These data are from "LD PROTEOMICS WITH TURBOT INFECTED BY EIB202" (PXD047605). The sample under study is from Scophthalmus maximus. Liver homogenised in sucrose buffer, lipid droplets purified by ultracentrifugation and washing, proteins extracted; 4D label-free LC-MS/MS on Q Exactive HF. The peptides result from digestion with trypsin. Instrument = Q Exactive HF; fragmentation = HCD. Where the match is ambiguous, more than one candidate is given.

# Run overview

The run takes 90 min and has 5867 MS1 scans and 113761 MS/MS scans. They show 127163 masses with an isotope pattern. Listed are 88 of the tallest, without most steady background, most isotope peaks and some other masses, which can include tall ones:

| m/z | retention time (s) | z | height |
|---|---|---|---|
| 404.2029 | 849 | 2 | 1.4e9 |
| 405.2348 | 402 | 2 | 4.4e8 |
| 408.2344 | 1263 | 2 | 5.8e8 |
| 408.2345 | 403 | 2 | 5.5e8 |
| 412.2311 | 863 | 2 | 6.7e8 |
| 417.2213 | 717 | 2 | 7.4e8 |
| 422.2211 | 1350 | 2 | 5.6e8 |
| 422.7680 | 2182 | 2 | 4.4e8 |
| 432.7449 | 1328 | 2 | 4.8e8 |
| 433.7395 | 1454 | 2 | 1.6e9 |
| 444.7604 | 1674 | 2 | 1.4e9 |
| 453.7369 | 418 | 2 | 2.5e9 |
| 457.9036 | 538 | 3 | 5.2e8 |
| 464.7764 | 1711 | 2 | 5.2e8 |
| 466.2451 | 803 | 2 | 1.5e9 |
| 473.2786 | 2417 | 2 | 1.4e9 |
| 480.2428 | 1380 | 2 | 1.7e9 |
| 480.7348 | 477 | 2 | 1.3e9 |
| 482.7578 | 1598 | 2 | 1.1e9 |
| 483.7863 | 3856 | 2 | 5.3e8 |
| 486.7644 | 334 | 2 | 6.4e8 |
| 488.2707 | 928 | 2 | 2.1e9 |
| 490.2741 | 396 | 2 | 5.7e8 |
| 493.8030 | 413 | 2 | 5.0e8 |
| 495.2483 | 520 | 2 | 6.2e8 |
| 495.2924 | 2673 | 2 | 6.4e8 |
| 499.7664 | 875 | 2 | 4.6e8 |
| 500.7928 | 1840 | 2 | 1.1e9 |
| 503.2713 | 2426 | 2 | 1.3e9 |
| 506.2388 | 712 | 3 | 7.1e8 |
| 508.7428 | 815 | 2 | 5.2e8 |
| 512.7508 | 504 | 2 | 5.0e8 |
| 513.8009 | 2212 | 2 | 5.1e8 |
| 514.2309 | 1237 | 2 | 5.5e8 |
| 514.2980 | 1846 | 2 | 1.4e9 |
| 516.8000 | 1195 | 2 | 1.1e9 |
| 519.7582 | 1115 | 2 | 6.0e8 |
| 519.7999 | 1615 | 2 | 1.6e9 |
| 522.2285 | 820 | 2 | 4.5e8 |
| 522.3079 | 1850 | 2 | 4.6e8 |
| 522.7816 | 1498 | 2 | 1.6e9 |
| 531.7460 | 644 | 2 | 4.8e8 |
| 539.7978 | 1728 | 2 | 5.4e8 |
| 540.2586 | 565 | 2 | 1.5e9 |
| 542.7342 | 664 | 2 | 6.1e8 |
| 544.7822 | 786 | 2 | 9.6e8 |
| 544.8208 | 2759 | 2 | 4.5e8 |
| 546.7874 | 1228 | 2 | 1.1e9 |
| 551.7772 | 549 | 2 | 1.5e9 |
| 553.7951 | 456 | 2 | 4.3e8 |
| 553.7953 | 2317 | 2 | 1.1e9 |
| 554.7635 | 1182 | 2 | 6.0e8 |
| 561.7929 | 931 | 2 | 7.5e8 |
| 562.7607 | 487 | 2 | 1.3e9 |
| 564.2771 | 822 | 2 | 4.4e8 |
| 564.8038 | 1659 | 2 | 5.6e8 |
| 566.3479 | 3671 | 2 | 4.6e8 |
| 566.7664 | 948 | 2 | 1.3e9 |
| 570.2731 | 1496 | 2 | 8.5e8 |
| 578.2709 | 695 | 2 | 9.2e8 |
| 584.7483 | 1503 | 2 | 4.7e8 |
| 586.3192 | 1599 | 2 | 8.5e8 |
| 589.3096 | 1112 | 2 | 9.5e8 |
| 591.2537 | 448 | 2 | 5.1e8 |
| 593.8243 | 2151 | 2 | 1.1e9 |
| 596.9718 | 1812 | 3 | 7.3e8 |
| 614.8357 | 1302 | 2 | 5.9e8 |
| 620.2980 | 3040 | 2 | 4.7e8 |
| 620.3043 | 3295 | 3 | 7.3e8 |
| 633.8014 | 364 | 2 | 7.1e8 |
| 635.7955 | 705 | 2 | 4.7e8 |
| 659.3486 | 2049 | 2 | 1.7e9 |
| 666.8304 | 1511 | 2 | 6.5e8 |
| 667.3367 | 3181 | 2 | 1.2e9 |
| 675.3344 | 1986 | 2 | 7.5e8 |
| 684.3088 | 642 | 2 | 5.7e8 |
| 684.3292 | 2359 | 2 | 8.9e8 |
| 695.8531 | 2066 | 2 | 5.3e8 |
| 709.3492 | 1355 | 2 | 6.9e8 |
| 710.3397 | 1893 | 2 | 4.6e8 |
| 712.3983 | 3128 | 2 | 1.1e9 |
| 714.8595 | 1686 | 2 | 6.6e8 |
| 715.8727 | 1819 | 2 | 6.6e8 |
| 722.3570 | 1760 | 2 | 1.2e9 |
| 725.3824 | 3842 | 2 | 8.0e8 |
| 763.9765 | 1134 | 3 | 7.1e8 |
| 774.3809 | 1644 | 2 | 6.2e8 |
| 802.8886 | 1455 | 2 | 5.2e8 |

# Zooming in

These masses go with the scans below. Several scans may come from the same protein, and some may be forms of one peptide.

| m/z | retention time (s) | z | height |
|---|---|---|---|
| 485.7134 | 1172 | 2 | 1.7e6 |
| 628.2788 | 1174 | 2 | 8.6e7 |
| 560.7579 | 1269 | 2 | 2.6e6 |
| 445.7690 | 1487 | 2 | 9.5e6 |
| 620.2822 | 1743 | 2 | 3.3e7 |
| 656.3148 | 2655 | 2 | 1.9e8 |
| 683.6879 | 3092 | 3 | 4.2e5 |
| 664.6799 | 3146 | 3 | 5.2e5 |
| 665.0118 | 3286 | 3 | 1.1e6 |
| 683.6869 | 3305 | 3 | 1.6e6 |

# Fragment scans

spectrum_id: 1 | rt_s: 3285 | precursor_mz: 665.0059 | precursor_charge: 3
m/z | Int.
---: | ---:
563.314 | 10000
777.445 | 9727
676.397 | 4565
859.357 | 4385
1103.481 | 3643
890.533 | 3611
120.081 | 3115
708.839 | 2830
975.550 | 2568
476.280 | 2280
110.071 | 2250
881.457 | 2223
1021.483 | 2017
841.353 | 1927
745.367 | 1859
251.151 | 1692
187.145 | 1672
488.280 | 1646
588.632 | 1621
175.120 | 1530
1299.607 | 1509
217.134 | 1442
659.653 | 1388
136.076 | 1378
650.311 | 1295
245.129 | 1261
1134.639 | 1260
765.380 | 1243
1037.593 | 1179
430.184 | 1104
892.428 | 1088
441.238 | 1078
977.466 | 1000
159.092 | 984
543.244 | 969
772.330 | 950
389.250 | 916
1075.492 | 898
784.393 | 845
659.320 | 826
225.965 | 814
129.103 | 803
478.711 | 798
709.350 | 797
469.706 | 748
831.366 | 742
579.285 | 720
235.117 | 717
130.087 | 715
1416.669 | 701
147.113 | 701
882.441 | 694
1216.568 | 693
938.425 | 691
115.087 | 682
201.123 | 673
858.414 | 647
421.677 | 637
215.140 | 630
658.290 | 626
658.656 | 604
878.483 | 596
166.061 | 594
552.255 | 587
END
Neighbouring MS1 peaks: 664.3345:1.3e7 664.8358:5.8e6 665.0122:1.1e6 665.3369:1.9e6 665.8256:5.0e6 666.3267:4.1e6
Labelled peaks:
175.120 y1 +R
389.250 y3 +IT
476.280 y4 +S
563.314 y5 +S
676.397 y6 +I
777.445 y7 +T
890.533 y8 +L
1037.593 y9 +F
1134.639 y10 +P
251.151 b2 +IH
658.290 b5 +YEN(+0.98)
772.330 b6 +N
859.357 b7 +S
430.184 b7(2+)
478.711 b8(2+) +P
1103.481 b9 +F
1216.568 b10 +L
659.320 b11(2+) +T
841.353 b7-18
421.677 b7-17(2+)
469.706 b8-18(2+)
543.244 b9-18(2+)
1299.607 b11-18
650.311 b11-18(2+)
831.366 a7
1075.492 a9
187.145 int(LT-28)
201.123 int(IS)
215.140 int(LT)
217.134 int(PF-28)
245.129 int(PF)
110.071 immonium H
120.081 immonium F
136.076 immonium Y
Leading candidate: IHYEN(+0.98)NSPFLTISSITR
Posterior probability: 90%
Could also be: IHYENN(+0.98)SPFLTISSITR [5%]
Too few site-determining ions to place the modification firmly.
Source protein: Dolichyl-diphosphooligosaccharide--protein glycosyltransferase subunit 1 (rpn1, A0A8D3D635)

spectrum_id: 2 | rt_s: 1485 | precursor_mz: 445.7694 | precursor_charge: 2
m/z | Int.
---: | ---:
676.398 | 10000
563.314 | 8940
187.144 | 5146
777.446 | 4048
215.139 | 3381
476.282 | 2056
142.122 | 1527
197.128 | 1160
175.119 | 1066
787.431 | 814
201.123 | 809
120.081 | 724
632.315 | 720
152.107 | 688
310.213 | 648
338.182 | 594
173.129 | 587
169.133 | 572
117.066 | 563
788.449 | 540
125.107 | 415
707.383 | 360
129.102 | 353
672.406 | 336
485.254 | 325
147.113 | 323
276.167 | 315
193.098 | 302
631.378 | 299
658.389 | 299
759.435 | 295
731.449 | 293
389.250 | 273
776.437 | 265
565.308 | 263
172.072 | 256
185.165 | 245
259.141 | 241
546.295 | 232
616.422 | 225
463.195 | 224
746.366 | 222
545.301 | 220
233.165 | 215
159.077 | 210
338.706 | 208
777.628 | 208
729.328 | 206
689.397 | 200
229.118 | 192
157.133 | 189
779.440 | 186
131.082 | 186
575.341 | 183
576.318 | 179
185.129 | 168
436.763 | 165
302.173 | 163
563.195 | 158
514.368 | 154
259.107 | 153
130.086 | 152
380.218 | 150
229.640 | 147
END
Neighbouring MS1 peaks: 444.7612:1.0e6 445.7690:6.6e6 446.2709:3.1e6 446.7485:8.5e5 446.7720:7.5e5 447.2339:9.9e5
Against scan 1, the neutral mass is about 1102.47 Da lighter. Recurring here: that scan's y1, y3, y4, y5, y6 and y7.
Labelled peaks:
175.119 y1 +R
276.167 y2 +T
389.250 y3 +I
476.282 y4 +S
563.314 y5 +S
676.398 y6 +I
338.706 y6(2+)
777.446 y7 +T
215.139 b2 +LT
259.141 y2-17
229.640 y4-18(2+)
545.301 y5-18
658.389 y6-18
759.435 y7-18
380.218 y7-18(2+)
197.128 b2-18
310.213 b3-18
187.144 a2
436.763 precursor-18(2+)
173.129 int(IS-28)
201.123 int(IS)
302.173 int(TIS)
Leading candidate: LTISSITR
Posterior probability: 99%
Could also be: none
Source protein: Dolichyl-diphosphooligosaccharide--protein glycosyltransferase subunit 1 (rpn1, A0A8D3D635)

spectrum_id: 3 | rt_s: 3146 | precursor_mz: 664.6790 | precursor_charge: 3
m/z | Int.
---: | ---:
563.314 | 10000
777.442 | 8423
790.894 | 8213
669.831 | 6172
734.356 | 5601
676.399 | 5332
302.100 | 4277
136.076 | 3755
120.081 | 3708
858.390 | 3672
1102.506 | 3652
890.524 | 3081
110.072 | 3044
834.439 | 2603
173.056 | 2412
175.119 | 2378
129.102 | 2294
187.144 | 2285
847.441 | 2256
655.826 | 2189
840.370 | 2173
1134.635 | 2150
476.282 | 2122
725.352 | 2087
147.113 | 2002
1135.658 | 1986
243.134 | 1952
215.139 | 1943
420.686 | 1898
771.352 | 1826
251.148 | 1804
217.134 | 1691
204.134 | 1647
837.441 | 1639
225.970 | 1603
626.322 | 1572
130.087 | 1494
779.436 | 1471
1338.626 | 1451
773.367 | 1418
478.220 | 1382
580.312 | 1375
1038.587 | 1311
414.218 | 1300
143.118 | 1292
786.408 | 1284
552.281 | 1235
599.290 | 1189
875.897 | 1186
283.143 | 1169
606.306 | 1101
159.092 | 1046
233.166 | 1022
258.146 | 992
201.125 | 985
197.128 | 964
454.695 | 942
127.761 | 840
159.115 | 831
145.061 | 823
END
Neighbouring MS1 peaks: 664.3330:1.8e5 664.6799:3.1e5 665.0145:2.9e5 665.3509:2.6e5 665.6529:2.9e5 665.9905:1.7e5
Compared with scan 1, the neutral mass is about 0.98 Da lighter. The peaks in common include that scan's b2, y1, y4, y5, y6, y7, y8 and y10. Shifted by that mass, divided by the ion's charge: scan 1's b6 to 771.352, b7 to 858.390, b8(2+) to 478.220, b9 to 1102.506.
Labelled peaks:
175.119 y1 +R
476.282 y4 +SIT
563.314 y5 +S
676.399 y6 +I
777.442 y7 +T
890.524 y8 +L
1134.635 y10 +PF
251.148 b2 +IH
414.218 b3 +Y
771.352 b6 +ENN
858.390 b7 +S
478.220 b8(2+) +P
1102.506 b9 +F
840.370 b7-18
420.686 b7-18(2+)
599.290 b10-18(2+)
187.144 int(LT-28)
197.128 int(LT-18)
201.125 int(IS)
215.139 int(LT)
110.072 immonium H
120.081 immonium F
136.076 immonium Y
Leading candidate: IHYENNSPFLTISSITR
Posterior probability: 99%
Could also be: none
Source protein: Dolichyl-diphosphooligosaccharide--protein glycosyltransferase subunit 1 (rpn1, A0A8D3D635)

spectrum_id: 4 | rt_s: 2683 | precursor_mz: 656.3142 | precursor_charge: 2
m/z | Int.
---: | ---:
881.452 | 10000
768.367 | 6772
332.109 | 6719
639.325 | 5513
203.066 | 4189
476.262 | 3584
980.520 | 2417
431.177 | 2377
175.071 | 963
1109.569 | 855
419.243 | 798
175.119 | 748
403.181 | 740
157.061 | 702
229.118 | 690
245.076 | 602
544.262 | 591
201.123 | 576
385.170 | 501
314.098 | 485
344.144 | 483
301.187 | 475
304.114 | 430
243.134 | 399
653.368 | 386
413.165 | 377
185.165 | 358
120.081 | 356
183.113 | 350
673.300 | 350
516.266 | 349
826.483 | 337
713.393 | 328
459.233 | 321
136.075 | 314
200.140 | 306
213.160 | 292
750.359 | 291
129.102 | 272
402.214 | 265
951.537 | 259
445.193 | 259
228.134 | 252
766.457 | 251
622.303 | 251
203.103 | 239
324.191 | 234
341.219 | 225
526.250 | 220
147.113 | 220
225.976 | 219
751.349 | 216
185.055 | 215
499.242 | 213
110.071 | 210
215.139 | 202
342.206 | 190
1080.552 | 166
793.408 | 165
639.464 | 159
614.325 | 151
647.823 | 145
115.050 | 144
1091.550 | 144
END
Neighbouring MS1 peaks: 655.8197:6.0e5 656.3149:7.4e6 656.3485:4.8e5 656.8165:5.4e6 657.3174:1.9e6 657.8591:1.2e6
Labelled peaks:
175.119 y1 +R
419.243 y3 +PF
476.262 y4 +G
639.325 y5 +Y
768.367 y6 +E
881.452 y7 +L
980.520 y8 +V
1109.569 y9 +E
203.066 b2 +SD
332.109 b3 +E
431.177 b4 +V
544.262 b5 +L
673.300 b6 +E
402.214 y3-17
459.233 y4-17
622.303 y5-17
750.359 y6-18
1091.550 y9-18
185.055 b2-18
314.098 b3-18
413.165 b4-18
526.250 b5-18
175.071 a2
304.114 a3
403.181 a4
516.266 a5
185.165 int(VL-28)
201.123 int(EV-28)
213.160 int(VL)
215.139 int(LE-28)
229.118 int(EV)
243.134 int(LE)
245.076 int(DE)
344.144 int(DEV)
120.081 immonium F
136.075 immonium Y
Leading candidate: SDEVLEYGPFR
Posterior probability: 99%
Could also be: none
Source protein: Dolichyl-diphosphooligosaccharide--protein glycosyltransferase subunit 1 (rpn1, A0A8D3D635)

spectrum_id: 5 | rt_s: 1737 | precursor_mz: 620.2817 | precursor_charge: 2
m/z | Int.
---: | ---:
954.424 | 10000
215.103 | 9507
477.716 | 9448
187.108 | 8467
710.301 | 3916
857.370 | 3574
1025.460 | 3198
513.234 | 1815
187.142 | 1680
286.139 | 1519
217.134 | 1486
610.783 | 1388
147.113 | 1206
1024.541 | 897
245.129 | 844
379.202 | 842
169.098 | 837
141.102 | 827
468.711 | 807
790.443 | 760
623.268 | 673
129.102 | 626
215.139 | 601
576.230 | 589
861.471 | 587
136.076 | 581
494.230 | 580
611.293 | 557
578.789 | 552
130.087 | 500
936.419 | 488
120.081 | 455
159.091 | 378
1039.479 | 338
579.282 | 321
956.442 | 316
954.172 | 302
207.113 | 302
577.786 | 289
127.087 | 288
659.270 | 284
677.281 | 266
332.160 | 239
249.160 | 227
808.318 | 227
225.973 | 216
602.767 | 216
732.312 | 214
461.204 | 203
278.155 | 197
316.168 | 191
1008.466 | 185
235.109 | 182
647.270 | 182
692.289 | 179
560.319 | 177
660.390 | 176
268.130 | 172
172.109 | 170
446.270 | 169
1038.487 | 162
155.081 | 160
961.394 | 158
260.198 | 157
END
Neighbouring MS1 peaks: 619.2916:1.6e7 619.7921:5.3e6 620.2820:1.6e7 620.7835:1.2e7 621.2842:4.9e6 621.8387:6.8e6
Labelled peaks:
147.113 y1 +K
278.155 y2 +M
379.202 y3 +T
494.230 y4 +D
623.268 y5 +E
710.301 y6 +S
857.370 y7 +F
954.424 y8 +P
477.716 y8(2+)
1025.460 y9 +A
513.234 y9(2+)
215.103 b2 +DV
286.139 b3 +A
129.102 y1-18
130.087 y1-17
692.289 y6-18
936.419 y8-18
468.711 y8-18(2+)
268.130 b3-18
187.108 a2
141.102 int(AP-28)
169.098 int(AP)
207.113 int(FS-28)
217.134 int(PF-28)
235.109 int(FS)
245.129 int(PF)
316.168 int(APF)
332.160 int(PFS)
461.204 int(PFSE)
576.230 int(PFSED)
677.281 int(PFSEDT)
120.081 immonium F
Leading candidate: DVAPFSEDTMK
Posterior probability: 99%
Could also be: none
Source protein: Dolichyl-diphosphooligosaccharide--protein glycosyltransferase subunit 1 (rpn1, A0A8D3D635)

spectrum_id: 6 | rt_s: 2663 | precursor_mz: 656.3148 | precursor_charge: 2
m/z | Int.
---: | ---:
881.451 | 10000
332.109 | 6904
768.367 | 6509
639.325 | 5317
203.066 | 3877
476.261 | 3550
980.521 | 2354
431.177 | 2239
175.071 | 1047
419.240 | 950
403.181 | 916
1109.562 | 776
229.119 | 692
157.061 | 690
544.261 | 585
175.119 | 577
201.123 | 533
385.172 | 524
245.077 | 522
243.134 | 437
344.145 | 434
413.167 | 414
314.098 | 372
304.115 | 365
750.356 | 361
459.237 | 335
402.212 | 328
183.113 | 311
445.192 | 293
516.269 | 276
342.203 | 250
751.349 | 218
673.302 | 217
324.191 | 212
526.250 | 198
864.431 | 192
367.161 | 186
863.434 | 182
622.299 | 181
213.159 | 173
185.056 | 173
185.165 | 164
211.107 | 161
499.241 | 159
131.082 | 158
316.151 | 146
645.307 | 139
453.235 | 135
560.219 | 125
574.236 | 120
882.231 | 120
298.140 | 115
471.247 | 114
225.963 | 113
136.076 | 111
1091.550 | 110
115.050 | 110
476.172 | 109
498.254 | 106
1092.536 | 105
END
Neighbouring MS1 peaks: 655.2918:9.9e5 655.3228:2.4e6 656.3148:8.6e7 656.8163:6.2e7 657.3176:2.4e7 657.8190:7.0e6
Same precursor as scan 4 and at about the same time. Shared peaks include that scan's y1, y3, y4, y5, y6, y7, y8 and y9.
Labelled peaks:
175.119 y1 +R
419.240 y3 +PF
476.261 y4 +G
639.325 y5 +Y
768.367 y6 +E
881.451 y7 +L
980.521 y8 +V
1109.562 y9 +E
203.066 b2 +SD
332.109 b3 +E
431.177 b4 +V
544.261 b5 +L
673.302 b6 +E
402.212 y3-17
459.237 y4-17
622.299 y5-17
750.356 y6-18
863.434 y7-18
864.431 y7-17
1091.550 y9-18
1092.536 y9-17
185.056 b2-18
314.098 b3-18
413.167 b4-18
526.250 b5-18
175.071 a2
304.115 a3
403.181 a4
516.269 a5
645.307 a6
185.165 int(VL-28)
201.123 int(EV-28)
211.107 int(EV-18)
213.159 int(VL)
229.119 int(EV)
243.134 int(LE)
245.077 int(DE)
324.191 int(EVL-18)
342.203 int(EVL)
344.145 int(DEV)
471.247 int(EVLE)
136.076 immonium Y
Leading candidate: SDEVLEYGPFR
Posterior probability: 99%
Could also be: none
Source protein: Dolichyl-diphosphooligosaccharide--protein glycosyltransferase subunit 1 (rpn1, A0A8D3D635)

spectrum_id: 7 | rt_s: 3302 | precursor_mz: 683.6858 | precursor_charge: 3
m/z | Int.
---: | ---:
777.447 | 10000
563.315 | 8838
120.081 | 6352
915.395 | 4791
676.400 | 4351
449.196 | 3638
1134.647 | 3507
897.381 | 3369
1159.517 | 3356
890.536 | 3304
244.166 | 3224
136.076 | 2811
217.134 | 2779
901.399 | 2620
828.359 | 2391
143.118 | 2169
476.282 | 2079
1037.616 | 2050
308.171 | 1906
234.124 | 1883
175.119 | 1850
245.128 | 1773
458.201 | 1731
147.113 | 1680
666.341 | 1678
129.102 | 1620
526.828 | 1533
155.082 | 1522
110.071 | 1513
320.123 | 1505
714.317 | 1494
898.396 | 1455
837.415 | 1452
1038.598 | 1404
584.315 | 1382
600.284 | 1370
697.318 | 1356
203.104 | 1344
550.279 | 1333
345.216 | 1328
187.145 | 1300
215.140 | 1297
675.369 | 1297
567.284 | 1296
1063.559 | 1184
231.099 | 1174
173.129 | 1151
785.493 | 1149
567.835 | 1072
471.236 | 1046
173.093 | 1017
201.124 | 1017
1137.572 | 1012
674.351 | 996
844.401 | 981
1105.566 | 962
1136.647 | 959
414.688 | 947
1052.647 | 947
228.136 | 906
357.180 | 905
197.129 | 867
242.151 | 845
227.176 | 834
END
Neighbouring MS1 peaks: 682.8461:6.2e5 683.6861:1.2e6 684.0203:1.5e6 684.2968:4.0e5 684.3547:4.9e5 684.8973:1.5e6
Labelled peaks:
175.119 y1 +R
476.282 y4 +SIT
563.315 y5 +S
676.400 y6 +I
777.447 y7 +T
890.536 y8 +L
1134.647 y10 +PF
567.835 y10(2+)
308.171 b2 +(+57.02)-IH
471.236 b3 +Y
600.284 b4 +E
714.317 b5 +N
828.359 b6 +N
414.688 b6(2+)
915.395 b7 +S
458.201 b7(2+)
1159.517 b9 +PF
897.381 b7-18
449.196 b7-18(2+)
143.118 a1
173.129 int(IS-28)
187.145 int(LT-28)
197.129 int(LT-18)
201.124 int(IS)
215.140 int(LT)
217.134 int(PF-28)
245.128 int(PF)
110.071 immonium H
120.081 immonium F
136.076 immonium Y
Leading candidate: (+57.02)-IHYENNSPFLTISSITR
Posterior probability: 40%
Could also be: IH(+57.02)YENNSPFLTISSITR [35%]; anything else [25%]
Too few site-determining ions to place the modification firmly.
Source protein: Dolichyl-diphosphooligosaccharide--protein glycosyltransferase subunit 1 (rpn1, A0A8D3D635), if the peptide is right

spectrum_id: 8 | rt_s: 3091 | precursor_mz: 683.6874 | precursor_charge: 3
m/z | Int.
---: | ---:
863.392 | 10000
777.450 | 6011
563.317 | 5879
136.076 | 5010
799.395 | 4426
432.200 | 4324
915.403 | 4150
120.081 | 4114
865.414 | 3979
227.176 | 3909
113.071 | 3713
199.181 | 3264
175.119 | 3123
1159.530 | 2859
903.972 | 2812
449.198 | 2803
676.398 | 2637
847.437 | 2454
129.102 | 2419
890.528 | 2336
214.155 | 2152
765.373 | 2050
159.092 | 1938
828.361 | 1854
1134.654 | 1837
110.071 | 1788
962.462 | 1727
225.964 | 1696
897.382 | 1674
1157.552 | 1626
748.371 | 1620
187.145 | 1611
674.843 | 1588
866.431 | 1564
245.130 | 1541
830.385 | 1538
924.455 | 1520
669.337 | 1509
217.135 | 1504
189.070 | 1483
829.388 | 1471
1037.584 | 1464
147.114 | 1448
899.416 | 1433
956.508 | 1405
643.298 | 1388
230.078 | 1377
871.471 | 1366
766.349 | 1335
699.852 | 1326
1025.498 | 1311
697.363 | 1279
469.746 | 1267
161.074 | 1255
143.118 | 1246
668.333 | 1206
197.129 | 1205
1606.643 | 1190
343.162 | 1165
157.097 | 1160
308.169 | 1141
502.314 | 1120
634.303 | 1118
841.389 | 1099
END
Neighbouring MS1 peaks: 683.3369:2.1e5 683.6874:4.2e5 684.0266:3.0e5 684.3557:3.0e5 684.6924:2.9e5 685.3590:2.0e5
Labelled peaks:
175.119 y1 +R
563.317 y5
676.398 y6 +I
777.450 y7 +T
890.528 y8 +L
1037.584 y9 +F
1134.654 y10 +P
308.169 b2 +IH(+57.02)
828.361 b6
915.403 b7 +S
1159.530 b9 +PF
897.382 b7-18
449.198 b7-18(2+)
110.071 immonium H
120.081 immonium F
136.076 immonium Y
Leading candidate: IH(+57.02)YENNSPFLTISSITR
Posterior probability: 45%
Could also be: (+57.02)-IHYENNSPFLTISSITR [25%]; anything else [30%]
Too few site-determining ions to place the modification firmly.
Source protein: Dolichyl-diphosphooligosaccharide--protein glycosyltransferase subunit 1 (rpn1, A0A8D3D635), if the peptide is right

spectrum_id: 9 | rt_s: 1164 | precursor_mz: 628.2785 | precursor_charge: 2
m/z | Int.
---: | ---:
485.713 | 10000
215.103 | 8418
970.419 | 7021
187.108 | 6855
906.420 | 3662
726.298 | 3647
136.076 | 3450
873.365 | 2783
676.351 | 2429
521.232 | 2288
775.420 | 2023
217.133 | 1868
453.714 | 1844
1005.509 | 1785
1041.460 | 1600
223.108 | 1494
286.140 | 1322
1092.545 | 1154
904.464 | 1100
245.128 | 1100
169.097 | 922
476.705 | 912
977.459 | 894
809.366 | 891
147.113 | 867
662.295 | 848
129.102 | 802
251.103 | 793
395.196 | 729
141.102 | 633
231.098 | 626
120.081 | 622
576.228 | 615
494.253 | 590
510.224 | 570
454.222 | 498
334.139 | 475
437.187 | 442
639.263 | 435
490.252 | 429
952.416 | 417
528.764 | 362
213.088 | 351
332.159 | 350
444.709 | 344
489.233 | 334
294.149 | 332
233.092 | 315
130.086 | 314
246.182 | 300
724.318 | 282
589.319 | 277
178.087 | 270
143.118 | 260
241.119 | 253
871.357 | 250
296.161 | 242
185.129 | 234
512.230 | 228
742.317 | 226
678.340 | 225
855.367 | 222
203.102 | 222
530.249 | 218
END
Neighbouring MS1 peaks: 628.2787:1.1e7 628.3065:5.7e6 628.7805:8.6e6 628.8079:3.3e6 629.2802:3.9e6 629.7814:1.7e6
Against scan 5, the neutral mass is about 15.99 Da heavier. Recurring here: scan 5's b2, b3 and y1. Moved by the same mass: that scan's y2 to 294.149, y3 to 395.196, y4 to 510.224, y5 to 639.263, y6 to 726.298.
Labelled peaks:
147.113 y1 +K
294.149 y2 +M(+15.99)
395.196 y3 +T
510.224 y4 +D
639.263 y5 +E
726.298 y6 +S
873.365 y7 +F
437.187 y7(2+)
970.419 y8 +P
485.713 y8(2+)
1041.460 y9 +A
521.232 y9(2+)
215.103 b2 +DV
286.140 b3 +A
129.102 y1-18
130.086 y1-17
662.295 y6-64
809.366 y7-64
906.420 y8-64
952.416 y8-18
453.714 y8-64(2+)
476.705 y8-18(2+)
977.459 y9-64
489.233 y9-64(2+)
512.230 y9-18(2+)
187.108 a2
141.102 int(AP-28)
169.097 int(AP)
217.133 int(PF-28)
245.128 int(PF)
332.159 int(PFS)
576.228 int(PFSED)
120.081 immonium F
Leading candidate: DVAPFSEDTM(+15.99)K
Posterior probability: 99%
Could also be: none
Source protein: Dolichyl-diphosphooligosaccharide--protein glycosyltransferase subunit 1 (rpn1, A0A8D3D635)
Looks chimeric with: YSTEVSVDEVK [z=2] - y2 246.182, b2 251.103, y4 490.252, y5 589.319, y6 676.351, y7 775.420, y8 904.464, y9 1005.509, y10 1092.545

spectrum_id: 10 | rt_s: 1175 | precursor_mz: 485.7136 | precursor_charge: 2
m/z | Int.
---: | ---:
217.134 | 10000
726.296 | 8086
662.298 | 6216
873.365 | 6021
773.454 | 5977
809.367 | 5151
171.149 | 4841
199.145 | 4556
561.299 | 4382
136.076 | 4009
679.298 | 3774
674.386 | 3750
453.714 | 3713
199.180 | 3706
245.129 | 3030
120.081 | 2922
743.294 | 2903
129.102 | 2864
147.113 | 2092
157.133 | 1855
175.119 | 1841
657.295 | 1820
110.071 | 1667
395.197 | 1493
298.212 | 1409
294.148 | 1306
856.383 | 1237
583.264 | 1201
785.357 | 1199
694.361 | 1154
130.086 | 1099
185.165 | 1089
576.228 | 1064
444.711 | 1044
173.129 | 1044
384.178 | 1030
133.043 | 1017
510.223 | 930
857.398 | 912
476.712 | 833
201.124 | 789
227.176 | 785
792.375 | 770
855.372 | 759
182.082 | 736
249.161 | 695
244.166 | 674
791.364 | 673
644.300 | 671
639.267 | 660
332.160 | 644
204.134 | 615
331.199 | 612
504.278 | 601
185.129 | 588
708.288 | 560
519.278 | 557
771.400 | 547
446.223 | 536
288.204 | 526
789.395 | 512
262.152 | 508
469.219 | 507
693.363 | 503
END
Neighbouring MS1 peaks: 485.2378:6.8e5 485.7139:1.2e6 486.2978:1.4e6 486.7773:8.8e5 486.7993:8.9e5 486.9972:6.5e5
Compared with scan 9, the neutral mass is about 285.13 Da lighter. The peaks in common include scan 9's y1, y2, y3, y4, y5, y6 and y7.
Labelled peaks:
147.113 y1 +K
294.148 y2 +M(+15.99)
395.197 y3 +T
510.223 y4 +D
639.267 y5 +E
726.296 y6 +S
873.365 y7 +F
245.129 b2 +PF
332.160 b3 +S
576.228 b5 +ED
129.102 y1-18
130.086 y1-17
331.199 y3-64
446.223 y4-64
662.298 y6-64
708.288 y6-18
809.367 y7-64
217.134 a2
453.714 precursor-64(2+)
476.712 precursor-18(2+)
120.081 immonium F
Leading candidate: PFSEDTM(+15.99)K
Posterior probability: 99%
Could also be: none
Source protein: Dolichyl-diphosphooligosaccharide--protein glycosyltransferase subunit 1 (rpn1, A0A8D3D635)

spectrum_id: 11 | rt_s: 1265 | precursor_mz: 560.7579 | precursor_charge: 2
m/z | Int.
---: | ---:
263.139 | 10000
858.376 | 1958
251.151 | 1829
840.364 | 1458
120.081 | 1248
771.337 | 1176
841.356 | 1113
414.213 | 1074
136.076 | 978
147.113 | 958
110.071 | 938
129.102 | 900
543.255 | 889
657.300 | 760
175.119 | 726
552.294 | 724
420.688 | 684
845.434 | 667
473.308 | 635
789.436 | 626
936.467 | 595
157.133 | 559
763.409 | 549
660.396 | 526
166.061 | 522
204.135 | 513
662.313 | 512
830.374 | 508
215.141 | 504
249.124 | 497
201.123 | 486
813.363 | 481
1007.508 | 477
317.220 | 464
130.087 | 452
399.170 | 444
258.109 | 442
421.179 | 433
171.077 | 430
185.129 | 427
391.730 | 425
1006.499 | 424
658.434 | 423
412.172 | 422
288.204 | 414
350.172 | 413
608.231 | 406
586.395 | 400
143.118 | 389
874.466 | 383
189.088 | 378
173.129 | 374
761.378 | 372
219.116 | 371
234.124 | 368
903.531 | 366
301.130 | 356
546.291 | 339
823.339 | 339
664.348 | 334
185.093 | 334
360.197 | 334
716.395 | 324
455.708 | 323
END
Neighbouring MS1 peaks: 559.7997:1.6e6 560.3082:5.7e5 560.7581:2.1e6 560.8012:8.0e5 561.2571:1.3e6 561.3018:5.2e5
Compared with scan 3, the neutral mass is about 871.51 Da lighter. Recurring here: that scan's b2, b3, b6 and b7.
Labelled peaks:
263.139 y2 +PF
350.172 y3 +S
251.151 b2 +IH
414.213 b3 +Y
543.255 b4 +E
657.300 b5 +N
771.337 b6 +N
858.376 b7 +S
840.364 b7-18
841.356 b7-17
420.688 b7-18(2+)
421.179 b7-17(2+)
830.374 a7
185.093 int(SP)
301.130 int(HY)
110.071 immonium H
120.081 immonium F
136.076 immonium Y
Leading candidate: IHYENNSPF
Posterior probability: 99%
Could also be: none
Source protein: Dolichyl-diphosphooligosaccharide--protein glycosyltransferase subunit 1 (rpn1, A0A8D3D635)

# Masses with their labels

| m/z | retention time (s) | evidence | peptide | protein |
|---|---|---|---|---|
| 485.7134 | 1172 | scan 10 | PFSEDTM(+15.99)K | rpn1 |
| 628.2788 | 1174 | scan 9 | DVAPFSEDTM(+15.99)K | rpn1 |
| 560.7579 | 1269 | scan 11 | IHYENNSPF | rpn1 |
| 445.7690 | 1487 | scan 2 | LTISSITR | rpn1 |
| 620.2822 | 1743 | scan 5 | DVAPFSEDTMK | rpn1 |
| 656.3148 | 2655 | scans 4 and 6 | SDEVLEYGPFR | rpn1 |
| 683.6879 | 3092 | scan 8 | IH(+57.02)YENNSPFLTISSITR (only a guess) | rpn1, if the peptide is right |
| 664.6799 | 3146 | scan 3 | IHYENNSPFLTISSITR | rpn1 |
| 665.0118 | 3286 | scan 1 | IHYEN(+0.98)NSPFLTISSITR (site uncertain) | rpn1 |
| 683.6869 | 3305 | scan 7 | (+57.02)-IHYENNSPFLTISSITR (only a guess) | rpn1, if the peptide is right |

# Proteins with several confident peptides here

- Scans 1, 2, 3, 4, 5, 6, 9, 10 and 11: 6 peptides of Dolichyl-diphosphooligosaccharide--protein glycosyltransferase subunit 1 (rpn1, A0A8D3D635). These scans cover residues 194-232 of its 607 residues. Scans 7 and 8 may belong here too.